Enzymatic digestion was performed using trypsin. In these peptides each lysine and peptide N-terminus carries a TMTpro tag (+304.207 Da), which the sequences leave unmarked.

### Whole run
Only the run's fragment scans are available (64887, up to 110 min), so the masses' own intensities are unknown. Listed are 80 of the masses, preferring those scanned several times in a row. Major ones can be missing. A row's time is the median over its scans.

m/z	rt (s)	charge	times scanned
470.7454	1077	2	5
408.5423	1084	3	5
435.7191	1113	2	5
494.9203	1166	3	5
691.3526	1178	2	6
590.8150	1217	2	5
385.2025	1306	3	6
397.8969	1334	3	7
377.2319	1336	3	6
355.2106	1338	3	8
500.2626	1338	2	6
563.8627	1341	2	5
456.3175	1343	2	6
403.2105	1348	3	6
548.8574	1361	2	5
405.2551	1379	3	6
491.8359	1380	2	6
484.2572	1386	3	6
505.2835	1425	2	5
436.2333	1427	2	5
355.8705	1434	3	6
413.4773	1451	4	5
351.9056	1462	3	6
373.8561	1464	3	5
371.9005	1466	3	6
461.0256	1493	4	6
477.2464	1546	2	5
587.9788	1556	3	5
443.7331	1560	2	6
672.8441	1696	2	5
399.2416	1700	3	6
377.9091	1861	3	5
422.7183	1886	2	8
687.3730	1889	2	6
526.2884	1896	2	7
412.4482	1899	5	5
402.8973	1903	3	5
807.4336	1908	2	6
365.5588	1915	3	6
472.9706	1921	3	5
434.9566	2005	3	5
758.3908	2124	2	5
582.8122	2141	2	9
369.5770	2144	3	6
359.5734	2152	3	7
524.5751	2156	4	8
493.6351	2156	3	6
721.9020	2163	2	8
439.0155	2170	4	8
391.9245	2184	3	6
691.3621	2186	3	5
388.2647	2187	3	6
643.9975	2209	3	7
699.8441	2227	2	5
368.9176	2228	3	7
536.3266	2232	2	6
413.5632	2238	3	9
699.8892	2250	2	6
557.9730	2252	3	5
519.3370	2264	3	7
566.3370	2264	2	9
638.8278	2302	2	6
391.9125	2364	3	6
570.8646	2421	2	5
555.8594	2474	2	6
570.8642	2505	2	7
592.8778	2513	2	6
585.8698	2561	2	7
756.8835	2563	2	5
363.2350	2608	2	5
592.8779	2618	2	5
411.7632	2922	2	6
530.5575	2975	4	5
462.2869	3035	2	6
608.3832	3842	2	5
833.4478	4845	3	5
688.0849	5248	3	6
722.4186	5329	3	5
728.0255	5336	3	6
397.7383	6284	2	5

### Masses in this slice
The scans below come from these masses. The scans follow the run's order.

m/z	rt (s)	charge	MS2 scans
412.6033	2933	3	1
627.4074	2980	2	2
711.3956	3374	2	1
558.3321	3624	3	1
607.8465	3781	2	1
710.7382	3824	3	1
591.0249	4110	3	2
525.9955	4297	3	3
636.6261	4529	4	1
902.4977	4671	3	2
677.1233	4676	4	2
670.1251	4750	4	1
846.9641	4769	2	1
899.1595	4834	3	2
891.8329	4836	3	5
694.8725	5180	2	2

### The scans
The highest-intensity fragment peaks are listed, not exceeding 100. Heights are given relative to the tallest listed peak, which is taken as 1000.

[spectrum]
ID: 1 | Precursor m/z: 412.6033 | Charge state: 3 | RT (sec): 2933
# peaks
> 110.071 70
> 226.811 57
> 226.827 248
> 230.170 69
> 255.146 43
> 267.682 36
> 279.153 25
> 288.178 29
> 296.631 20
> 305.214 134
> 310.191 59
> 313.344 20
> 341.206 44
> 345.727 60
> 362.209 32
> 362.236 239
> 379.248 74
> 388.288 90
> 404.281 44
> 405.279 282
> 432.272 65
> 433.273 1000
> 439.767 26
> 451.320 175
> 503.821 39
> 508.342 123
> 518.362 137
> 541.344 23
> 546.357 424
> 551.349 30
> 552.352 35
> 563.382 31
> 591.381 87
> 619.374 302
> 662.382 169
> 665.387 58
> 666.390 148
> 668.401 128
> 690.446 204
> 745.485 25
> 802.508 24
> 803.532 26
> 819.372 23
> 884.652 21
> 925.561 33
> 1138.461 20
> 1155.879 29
Peak assignments:
  305.214 cleaved tag
  345.727 y4++
  362.236 b1
  405.279 a2
  433.273 b2
  451.320 y1
  508.342 y2
  518.362 a3
  546.357 b3
  591.381 y3
  690.446 y4
  803.532 y5
Candidate: GAIVT[Dehydrated]GK
ID confidence: 90%
Also possible: none close

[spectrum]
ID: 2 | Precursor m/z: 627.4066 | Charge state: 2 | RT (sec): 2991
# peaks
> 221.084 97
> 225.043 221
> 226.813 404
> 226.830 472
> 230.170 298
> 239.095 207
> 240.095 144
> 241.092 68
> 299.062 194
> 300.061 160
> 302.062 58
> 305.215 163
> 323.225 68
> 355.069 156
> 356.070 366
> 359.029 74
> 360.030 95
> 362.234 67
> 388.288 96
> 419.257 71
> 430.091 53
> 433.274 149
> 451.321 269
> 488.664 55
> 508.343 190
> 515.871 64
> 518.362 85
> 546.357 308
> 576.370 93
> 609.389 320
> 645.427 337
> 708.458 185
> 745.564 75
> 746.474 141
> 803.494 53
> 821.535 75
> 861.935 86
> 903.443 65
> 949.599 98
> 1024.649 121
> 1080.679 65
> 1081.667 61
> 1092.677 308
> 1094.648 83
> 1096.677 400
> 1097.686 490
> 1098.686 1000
Compared with scan 1, the neutral mass is about 18.01 Da heavier. The peaks in common include that scan's b1, b2, b3, y1 and y2. Shifted by that mass: scan 1's y3 to 609.389, y4 to 708.458, y5 to 821.535.
Peak assignments:
  305.215 cleaved tag
  362.234 b1
  433.274 b2
  451.321 y1
  508.343 y2
  518.362 a3
  546.357 b3
  609.389 y3
  645.427 b4
  708.458 y4
  746.474 b5
  803.494 b6
  821.535 y5
Candidate: GAIVTGK
ID confidence: 99%
Also possible: none close

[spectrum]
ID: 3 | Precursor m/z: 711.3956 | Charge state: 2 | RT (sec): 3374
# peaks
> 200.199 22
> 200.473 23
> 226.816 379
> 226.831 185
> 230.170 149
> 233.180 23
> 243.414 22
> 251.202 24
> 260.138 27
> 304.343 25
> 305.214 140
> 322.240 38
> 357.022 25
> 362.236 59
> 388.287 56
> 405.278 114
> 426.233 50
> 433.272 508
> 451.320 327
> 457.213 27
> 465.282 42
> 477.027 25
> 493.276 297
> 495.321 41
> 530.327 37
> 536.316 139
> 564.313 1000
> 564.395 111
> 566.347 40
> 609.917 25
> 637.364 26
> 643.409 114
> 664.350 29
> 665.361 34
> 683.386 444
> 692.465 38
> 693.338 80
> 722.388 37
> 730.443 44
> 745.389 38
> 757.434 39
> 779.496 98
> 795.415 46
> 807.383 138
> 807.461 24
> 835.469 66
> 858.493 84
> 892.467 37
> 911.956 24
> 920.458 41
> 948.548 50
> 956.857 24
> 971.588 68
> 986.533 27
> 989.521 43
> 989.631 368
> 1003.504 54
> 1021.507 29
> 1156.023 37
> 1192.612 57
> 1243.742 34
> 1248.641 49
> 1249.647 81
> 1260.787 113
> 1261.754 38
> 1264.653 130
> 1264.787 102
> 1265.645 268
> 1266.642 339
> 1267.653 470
Peak assignments:
  305.214 cleaved tag
  405.278 a1
  433.272 b1
  457.213 y4-NH3
  536.316 a2
  564.313 b2
  637.364 a3
  665.361 b3
  683.386 y6-NH3
  722.388 b4
  757.434 y7
  835.469 b5
  858.493 y8
  948.548 b6
  989.521 y9
Candidate: QMTGLLNGQR
ID confidence: 99%
Also possible: none close
Likely also present: QPLSQIK/2 at m/z 711.45, with y1 451.320, b2 530.327, b3 643.409, y3 692.465, b4 730.443, y4 779.496, b6 971.588, y6 989.631

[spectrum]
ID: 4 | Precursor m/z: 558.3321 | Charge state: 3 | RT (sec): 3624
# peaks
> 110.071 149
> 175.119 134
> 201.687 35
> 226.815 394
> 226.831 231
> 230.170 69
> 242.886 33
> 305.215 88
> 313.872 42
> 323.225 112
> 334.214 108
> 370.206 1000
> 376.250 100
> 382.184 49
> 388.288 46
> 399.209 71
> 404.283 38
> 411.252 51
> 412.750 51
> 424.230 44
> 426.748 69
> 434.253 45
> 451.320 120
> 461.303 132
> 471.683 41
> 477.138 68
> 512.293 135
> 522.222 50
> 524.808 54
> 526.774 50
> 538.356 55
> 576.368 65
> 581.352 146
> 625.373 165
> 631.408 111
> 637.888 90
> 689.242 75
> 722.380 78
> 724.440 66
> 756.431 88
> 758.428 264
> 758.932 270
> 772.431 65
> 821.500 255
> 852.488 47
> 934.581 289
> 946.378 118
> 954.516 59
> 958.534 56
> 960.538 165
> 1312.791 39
Peak assignments:
  110.071 Imm-H
  175.119 y1
  305.215 cleaved tag
  370.206 b3++
  382.184 y3-NH3
  399.209 y3
  411.252 y7++
  426.748 b4++
  512.293 y4
  524.808 b6++
  581.352 b7++
  625.373 y5
  637.888 b8++
  722.380 b3-NH3
  724.440 y6
  821.500 y7
  852.488 b4
  934.581 y8
Candidate: RYDLPVILHSR
ID confidence: 99%
Also possible: none close

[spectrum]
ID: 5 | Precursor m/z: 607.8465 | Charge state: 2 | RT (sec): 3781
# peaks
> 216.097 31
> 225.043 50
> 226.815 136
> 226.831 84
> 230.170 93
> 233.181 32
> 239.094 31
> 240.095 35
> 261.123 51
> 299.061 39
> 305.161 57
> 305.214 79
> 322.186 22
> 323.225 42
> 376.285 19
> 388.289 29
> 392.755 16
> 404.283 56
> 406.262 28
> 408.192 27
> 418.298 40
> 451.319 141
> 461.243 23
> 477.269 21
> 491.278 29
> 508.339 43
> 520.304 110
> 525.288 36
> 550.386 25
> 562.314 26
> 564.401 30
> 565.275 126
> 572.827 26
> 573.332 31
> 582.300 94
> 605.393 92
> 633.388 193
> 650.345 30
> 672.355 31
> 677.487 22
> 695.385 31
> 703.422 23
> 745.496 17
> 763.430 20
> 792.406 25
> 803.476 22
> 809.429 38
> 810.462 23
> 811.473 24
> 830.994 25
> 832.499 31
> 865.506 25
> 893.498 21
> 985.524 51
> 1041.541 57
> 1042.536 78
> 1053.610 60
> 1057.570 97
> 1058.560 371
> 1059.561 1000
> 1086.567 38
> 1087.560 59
Peak assignments:
  305.161 y2-NH3
  305.214 cleaved tag
  322.186 y2
  406.262 b1
  520.304 b2
  565.275 y4-NH3
  582.300 y4
  605.393 a3
  633.388 b3
  695.385 y5
  792.406 y6-NH3
  809.429 y6
  865.506 a5
  893.498 b5
Candidate: TNIPYFR
ID confidence: 45%
Also possible: another sequence or form (confidence 55%)

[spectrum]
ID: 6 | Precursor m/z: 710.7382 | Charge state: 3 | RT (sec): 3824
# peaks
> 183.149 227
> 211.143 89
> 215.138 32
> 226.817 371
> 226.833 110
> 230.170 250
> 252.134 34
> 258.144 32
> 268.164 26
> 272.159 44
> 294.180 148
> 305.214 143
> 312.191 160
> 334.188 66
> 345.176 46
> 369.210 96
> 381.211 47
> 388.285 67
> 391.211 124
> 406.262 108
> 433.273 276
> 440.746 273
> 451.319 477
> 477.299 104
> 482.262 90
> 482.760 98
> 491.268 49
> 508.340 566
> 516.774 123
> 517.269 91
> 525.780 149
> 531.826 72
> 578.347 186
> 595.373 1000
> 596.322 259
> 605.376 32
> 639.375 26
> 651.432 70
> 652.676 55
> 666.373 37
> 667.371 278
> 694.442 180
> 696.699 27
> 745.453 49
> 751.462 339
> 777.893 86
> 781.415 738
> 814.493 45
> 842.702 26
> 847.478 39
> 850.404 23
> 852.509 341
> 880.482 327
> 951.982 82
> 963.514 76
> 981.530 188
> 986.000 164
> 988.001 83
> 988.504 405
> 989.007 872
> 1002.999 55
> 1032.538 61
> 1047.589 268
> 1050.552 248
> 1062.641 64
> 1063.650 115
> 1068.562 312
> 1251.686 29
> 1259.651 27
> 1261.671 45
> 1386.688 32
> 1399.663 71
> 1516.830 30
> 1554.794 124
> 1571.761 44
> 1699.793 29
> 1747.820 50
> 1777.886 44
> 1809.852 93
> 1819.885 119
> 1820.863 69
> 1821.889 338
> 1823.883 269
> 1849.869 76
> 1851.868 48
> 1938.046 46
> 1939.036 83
Peak assignments:
  183.149 internal-PI-CO
  211.143 internal-PI
  215.138 internal-IT
  258.144 internal-TGV
  272.159 internal-ITG
  294.180 internal-PIT-H2O
  305.214 cleaved tag
  312.191 internal-PIT
  345.176 internal-TGVS
  369.210 internal-PITG
  433.273 b1
  451.319 y1
  508.340 y2
  531.826 y8++
  578.347 y3-NH3
  595.373 y3
  639.375 a3
  667.371 b3
  694.442 y4
  751.462 y5
  781.415 b4
  852.509 y6
  880.482 b5
  963.514 b6-H2O
  981.530 b6
  1050.552 b7-H2O
  1062.641 y8
  1068.562 b7
  1261.671 b9-NH3
Candidate: QYANVTSPITGVSGK
ID confidence: 99%
Also possible: none close

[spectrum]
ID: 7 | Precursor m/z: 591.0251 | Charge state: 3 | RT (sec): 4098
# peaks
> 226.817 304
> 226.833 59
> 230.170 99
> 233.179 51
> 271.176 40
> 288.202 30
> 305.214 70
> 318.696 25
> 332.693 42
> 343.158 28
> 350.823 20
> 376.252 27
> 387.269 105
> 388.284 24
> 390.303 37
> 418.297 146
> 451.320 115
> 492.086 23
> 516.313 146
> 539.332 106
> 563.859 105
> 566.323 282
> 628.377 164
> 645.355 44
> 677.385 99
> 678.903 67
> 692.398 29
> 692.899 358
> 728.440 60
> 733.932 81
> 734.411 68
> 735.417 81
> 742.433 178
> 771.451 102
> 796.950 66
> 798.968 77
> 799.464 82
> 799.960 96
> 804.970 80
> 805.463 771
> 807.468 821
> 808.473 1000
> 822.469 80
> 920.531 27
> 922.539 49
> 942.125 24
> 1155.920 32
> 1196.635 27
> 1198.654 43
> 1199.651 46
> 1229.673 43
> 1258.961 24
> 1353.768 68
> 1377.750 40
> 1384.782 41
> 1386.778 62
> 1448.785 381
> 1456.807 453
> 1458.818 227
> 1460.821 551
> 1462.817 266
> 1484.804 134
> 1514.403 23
Peak assignments:
  271.176 y2-NH3
  288.202 y2
  305.214 cleaved tag
  387.269 y3
  390.303 a1
  418.297 b1
  516.313 y4
  539.332 y6++
  563.859 b4++
  628.377 b5++
  645.355 y5
  677.385 y8++
  692.899 b6++
  742.433 b7++
  798.968 b8++
  799.464 b8++ isotope
  799.960 b8++ 2nd isotope
  1353.768 y8
  1384.782 b6
Candidate: LFEKEEVLR
ID confidence: 99%
Also possible: none close

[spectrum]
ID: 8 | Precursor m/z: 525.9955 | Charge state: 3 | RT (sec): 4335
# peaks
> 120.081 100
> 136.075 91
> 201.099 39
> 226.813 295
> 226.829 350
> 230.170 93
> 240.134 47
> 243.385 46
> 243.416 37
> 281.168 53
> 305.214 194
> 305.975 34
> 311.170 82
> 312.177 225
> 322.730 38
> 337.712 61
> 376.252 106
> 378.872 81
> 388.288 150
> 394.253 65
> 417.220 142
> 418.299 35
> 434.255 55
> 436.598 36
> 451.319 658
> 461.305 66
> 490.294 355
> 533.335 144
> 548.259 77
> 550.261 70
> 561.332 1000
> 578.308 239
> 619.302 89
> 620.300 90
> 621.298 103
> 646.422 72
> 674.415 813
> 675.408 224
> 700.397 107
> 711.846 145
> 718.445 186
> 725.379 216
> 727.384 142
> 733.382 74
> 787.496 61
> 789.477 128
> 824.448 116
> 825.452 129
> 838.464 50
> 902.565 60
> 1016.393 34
Peak assignments:
  305.214 cleaved tag
  376.252 b1
  451.319 y1
  490.294 b2
  533.335 a3
  561.332 b3
  646.422 a4
  674.415 b4
  718.445 y4
  787.496 b5
  789.477 y5
  902.565 y6
Candidate: ANALLAD[Dehydrated]GLK
ID confidence: 85%
Also possible: another sequence or form (confidence 15%)

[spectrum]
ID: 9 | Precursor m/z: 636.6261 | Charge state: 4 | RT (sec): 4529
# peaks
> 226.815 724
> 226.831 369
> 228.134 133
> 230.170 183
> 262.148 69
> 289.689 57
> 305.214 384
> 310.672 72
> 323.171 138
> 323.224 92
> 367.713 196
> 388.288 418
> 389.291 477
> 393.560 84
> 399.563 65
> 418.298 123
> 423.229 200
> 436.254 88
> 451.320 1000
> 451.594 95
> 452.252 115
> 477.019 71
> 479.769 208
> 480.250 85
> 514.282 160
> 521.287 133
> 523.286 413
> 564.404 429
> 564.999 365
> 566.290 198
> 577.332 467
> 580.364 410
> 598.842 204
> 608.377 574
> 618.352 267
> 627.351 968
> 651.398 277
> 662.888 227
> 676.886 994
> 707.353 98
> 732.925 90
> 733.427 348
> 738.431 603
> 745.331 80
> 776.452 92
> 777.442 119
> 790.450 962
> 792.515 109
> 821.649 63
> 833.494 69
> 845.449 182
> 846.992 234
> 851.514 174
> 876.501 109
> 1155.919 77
Peak assignments:
  228.134 internal-IN
  305.214 cleaved tag
  451.320 y1
  521.287 b2
  580.364 y2
  598.842 b6++
  618.352 b7-H2O++
  627.351 b7++
  651.398 y3
  676.886 b8++
  707.353 b4
  733.427 b9++
  738.431 y4
  790.450 b10++
  846.992 b11++
  851.514 y5
Candidate: TDAN[Deamidated]GKGVINILSAEK
ID confidence: 98%
Also possible: none close

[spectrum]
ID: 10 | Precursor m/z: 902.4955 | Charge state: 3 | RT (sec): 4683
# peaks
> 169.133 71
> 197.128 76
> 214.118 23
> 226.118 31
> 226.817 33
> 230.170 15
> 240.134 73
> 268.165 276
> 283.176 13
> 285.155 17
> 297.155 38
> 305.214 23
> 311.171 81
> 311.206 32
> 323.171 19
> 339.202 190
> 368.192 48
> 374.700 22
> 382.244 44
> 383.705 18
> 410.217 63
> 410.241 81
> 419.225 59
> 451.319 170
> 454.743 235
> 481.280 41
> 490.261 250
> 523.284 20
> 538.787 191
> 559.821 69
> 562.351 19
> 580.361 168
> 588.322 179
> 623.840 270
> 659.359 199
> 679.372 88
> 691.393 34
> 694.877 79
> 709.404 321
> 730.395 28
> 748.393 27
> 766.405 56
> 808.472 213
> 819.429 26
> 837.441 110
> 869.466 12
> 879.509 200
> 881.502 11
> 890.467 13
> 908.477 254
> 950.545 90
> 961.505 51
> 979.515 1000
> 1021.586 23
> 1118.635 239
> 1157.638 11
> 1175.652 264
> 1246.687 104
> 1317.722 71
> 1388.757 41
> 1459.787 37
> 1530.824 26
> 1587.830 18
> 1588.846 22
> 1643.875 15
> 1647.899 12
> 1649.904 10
Peak assignments:
  169.133 internal-PV-CO
  197.128 internal-PV
  214.118 internal-AAA
  226.118 internal-AGP
  240.134 internal-AAP
  268.165 internal-APV
  285.155 internal-AAAA
  297.155 internal-AAGP
  305.214 cleaved tag
  311.171 internal-AAAP
  339.202 internal-AAPV
  410.241 internal-PVAAA
  451.319 y1
  523.284 b1
  559.821 y8++
  562.351 y2-H2O
  580.361 y2
  659.359 y11++
  679.372 b3
  691.393 y3-H2O
  694.877 y12++
  709.404 y3
  730.395 y13++
  748.393 b4-H2O
  766.405 b4
  808.472 y4
  819.429 b5-H2O
  837.441 b5
  879.509 y5
  890.467 b6-H2O
  908.477 b6
  950.545 y6
  961.505 b7-H2O
  979.515 b7
  1021.586 y7
  1118.635 y8
  1157.638 b9-H2O
  1175.652 b9
  1246.687 b10
  1317.722 b11
  1388.757 b12
  1459.787 b13
  1530.824 b14
  1587.830 b15
  1588.846 b15 isotope
Candidate: W[Dioxidation]GVSAAAPVAAAAAGPAAAVEEK
ID confidence: 90%
Also possible: none close

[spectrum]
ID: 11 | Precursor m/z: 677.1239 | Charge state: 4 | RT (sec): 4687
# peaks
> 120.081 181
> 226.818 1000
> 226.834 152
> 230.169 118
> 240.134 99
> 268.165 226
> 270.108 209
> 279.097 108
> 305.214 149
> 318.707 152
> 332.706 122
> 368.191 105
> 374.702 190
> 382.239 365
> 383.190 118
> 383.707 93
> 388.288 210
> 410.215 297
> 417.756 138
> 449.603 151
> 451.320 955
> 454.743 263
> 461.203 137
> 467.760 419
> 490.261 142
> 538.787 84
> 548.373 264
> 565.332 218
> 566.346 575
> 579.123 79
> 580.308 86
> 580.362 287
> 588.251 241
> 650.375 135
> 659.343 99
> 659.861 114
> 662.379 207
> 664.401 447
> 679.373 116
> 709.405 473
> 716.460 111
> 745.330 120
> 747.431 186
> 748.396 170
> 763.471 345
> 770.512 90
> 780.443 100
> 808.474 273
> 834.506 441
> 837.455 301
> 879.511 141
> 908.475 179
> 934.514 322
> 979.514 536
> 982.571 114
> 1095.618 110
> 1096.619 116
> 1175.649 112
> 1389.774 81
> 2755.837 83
Same neutral mass as scan 10, in a different charge state and at about the same time. The peaks in common include that scan's b3, b6, b7, y1, y2, y3, y4 and y5.
Peak assignments:
  240.134 internal-AAP
  268.165 internal-APV
  305.214 cleaved tag
  451.320 y1
  580.308 b2
  580.362 y2
  679.373 b3
  709.405 y3
  748.396 b4-H2O
  808.474 y4
  879.511 y5
  908.475 b6
  979.514 b7
Candidate: W[Dioxidation]GVSAAAPVAAAAAGPAAAVEEK
ID confidence: 90%
Also possible: none close

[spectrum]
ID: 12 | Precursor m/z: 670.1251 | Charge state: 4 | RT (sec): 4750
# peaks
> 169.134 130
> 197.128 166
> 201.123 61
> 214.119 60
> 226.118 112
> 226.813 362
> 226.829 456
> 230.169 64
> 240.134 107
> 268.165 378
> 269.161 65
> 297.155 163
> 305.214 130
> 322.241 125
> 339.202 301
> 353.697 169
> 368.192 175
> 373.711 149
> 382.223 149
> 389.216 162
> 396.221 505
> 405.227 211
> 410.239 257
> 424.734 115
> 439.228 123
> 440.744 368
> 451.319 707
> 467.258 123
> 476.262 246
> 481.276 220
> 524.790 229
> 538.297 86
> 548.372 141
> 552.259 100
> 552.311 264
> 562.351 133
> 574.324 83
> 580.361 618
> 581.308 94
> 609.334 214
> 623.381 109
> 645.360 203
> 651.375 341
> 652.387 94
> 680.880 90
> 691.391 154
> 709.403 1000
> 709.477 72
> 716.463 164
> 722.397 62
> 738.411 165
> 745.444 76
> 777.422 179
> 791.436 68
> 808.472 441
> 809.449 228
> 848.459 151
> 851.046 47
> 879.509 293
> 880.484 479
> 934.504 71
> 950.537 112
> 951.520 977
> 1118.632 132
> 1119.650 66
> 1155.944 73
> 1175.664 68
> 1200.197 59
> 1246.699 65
Against scan 10, the neutral mass is about 27.99 Da lighter. The peaks in common include that scan's y1, y2, y3, y4, y5, y6 and y8. Shifted by that mass: that scan's b3 to 651.375, b4 to 738.411, b5 to 809.449, b6 to 880.484, b7 to 951.520.
Peak assignments:
  169.134 internal-PV-CO
  197.128 internal-PV
  214.119 internal-AAA
  226.118 internal-AGP
  240.134 internal-AAP
  268.165 internal-APV
  297.155 internal-AAGP
  305.214 cleaved tag
  339.202 internal-AAPV
  396.221 y4-NH3++
  410.239 internal-PVAAA
  451.319 y1
  467.258 y6-NH3++
  481.276 internal-PVAAAA
  552.311 b2
  562.351 y2-H2O
  580.361 y2
  623.381 a3
  651.375 b3
  691.391 y3-H2O
  709.403 y3
  738.411 b4
  791.436 b5-H2O
  808.472 y4
  809.449 b5
  879.509 y5
  880.484 b6
  950.537 y6
  951.520 b7
  1118.632 y8
  1175.664 y9
  1246.699 y10
Candidate: W[Trp->Kynurenin]GVSAAAPVAAAAAGPAAAVEEK
ID confidence: 90%
Also possible: none close

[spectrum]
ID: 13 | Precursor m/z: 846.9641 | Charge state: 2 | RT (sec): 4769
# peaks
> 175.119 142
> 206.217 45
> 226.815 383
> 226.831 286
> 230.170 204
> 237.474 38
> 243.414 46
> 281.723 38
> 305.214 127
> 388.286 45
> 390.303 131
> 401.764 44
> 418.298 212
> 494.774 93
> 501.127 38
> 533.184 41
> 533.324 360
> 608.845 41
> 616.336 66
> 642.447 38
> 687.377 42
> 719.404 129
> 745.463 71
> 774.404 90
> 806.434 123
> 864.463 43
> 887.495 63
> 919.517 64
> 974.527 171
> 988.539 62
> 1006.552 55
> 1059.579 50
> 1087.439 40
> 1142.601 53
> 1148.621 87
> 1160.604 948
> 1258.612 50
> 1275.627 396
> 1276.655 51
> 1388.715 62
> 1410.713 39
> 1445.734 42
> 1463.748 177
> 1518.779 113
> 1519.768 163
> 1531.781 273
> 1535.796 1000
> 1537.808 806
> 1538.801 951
Peak assignments:
  175.119 y1
  305.214 cleaved tag
  390.303 a1
  418.298 b1
  533.324 b2
  616.336 y5
  687.377 y6
  719.404 b3
  774.404 y7
  806.434 b4
  887.495 y8
  919.517 b5
  974.527 y9
  988.539 b6-H2O
  1006.552 b6
  1059.579 b7-H2O
  1142.601 y10-H2O
  1148.621 b8
  1160.604 y10
  1258.612 y11-NH3
  1275.627 y11
Candidate: IDWSLSAAQLER
ID confidence: 99%
Also possible: none close

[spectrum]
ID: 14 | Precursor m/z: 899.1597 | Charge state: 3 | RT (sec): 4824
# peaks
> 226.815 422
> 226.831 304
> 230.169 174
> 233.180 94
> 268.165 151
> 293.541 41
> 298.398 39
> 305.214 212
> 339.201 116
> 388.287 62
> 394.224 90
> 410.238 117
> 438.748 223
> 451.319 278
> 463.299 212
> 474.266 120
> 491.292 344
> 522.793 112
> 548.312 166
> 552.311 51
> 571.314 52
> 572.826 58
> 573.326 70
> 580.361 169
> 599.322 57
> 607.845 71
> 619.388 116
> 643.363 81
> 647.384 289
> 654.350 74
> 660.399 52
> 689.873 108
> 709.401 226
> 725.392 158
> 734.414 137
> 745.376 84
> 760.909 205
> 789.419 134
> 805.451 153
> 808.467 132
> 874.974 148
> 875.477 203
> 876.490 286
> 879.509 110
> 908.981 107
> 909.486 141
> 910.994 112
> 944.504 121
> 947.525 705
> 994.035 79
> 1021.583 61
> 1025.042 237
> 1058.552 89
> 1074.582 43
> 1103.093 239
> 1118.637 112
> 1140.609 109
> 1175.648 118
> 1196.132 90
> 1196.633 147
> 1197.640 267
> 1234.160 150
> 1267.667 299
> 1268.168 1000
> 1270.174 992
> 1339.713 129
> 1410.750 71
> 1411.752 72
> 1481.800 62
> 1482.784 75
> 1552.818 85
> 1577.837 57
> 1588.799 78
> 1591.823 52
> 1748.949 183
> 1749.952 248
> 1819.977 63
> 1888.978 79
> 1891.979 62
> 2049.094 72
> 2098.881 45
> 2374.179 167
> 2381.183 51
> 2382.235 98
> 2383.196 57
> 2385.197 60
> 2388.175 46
Peak assignments: nothing assigned
Candidate: no peptide assigned

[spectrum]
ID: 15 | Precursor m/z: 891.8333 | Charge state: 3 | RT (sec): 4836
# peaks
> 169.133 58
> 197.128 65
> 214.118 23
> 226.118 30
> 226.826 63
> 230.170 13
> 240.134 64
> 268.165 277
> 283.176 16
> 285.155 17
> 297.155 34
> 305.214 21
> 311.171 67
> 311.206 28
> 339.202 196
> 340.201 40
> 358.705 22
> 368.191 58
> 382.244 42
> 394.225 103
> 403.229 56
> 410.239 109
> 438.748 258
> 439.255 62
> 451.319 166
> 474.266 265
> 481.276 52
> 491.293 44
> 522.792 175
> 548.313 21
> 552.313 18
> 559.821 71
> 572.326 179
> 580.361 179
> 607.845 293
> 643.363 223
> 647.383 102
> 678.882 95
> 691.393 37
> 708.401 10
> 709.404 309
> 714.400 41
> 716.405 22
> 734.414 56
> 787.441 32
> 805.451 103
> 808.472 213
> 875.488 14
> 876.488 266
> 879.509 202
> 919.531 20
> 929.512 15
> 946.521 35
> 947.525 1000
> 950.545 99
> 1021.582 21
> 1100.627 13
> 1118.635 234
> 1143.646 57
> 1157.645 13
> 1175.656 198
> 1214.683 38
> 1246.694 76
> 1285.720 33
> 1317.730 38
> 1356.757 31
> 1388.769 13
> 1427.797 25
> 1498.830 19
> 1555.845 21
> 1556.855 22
Relative to scan 12, this peptide measures about 3.99 Da lighter. Recurring here: that scan's y2, y3, y4, y5, y6, y8, y9 and y10. Shifted by that mass: scan 12's b2 to 548.313, b3 to 647.383, b4 to 734.414, b5 to 805.451, b6 to 876.488.
Peak assignments:
  169.133 internal-PV-CO
  197.128 internal-PV
  214.118 internal-AAA
  226.118 internal-AGP
  240.134 internal-AAP
  268.165 internal-APV
  285.155 internal-AAAA
  297.155 internal-AAGP
  305.214 cleaved tag
  311.171 internal-AAAP
  339.202 internal-AAPV
  410.239 internal-PVAAA
  451.319 y1
  481.276 internal-PVAAAA
  491.293 b1
  548.313 b2
  559.821 y8++
  580.361 y2
  647.383 b3
  691.393 y3-H2O
  709.404 y3
  716.405 b4-H2O
  734.414 b4
  787.441 b5-H2O
  805.451 b5
  808.472 y4
  876.488 b6
  879.509 y5
  919.531 a7
  929.512 b7-H2O
  947.525 b7
  950.545 y6
  1021.582 y7
  1100.627 y8-H2O
  1118.635 y8
  1143.646 b9
  1157.645 y9-H2O
  1175.656 y9
  1214.683 b10
  1246.694 y10
  1285.720 b11
  1317.730 y11
  1356.757 b12
  1388.769 y12
  1427.797 b13
  1498.830 b14
  1555.845 b15
  1556.855 b15 isotope
Candidate: WGVSAAAPVAAAAAGPAAAVEEK
ID confidence: 99%
Also possible: none close

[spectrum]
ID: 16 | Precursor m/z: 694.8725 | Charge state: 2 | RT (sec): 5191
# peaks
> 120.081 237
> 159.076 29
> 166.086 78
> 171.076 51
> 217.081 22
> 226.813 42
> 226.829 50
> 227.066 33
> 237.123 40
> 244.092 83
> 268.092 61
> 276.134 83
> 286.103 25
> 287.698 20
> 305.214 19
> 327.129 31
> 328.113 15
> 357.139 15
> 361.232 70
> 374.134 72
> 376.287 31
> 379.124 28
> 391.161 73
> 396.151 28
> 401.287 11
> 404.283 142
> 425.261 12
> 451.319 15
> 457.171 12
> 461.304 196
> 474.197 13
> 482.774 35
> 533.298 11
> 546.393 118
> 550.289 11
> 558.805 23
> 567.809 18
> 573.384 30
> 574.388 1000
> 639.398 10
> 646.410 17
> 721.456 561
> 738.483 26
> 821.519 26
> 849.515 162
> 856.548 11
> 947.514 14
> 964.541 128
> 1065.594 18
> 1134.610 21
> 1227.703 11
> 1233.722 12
Peak assignments:
  120.081 Imm-F
  159.076 internal-SA
  166.086 y1
  217.081 internal-DT
  237.123 y2
  244.092 internal-QD
  276.134 internal-FQ
  305.214 cleaved tag
  376.287 a1
  391.161 internal-FQD
  404.283 b1
  461.304 b2
  546.393 a3
  574.388 b3
  721.456 b4
  821.519 a5
  849.515 b5
  947.514 b6-NH3
  964.541 b6
  1065.594 b7
  1134.610 b8-H2O
Candidate: VGLFQDTSAF
ID confidence: 99%
Also possible: none close

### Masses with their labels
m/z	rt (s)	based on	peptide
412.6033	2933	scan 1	GAIVT[Dehydrated]GK
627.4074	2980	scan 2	GAIVTGK
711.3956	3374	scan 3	QMTGLLNGQR
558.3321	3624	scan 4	RYDLPVILHSR
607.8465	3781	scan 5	TNIPYFR (only a guess)
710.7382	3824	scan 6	QYANVTSPITGVSGK
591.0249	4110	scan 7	LFEKEEVLR
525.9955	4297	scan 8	ANALLAD[Dehydrated]GLK
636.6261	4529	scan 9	TDAN[Deamidated]GKGVINILSAEK
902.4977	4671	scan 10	W[Dioxidation]GVSAAAPVAAAAAGPAAAVEEK
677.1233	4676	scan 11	W[Dioxidation]GVSAAAPVAAAAAGPAAAVEEK
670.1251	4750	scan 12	W[Trp->Kynurenin]GVSAAAPVAAAAAGPAAAVEEK
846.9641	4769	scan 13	IDWSLSAAQLER
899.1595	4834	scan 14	unknown
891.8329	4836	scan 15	WGVSAAAPVAAAAAGPAAAVEEK
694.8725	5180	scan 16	VGLFQDTSAF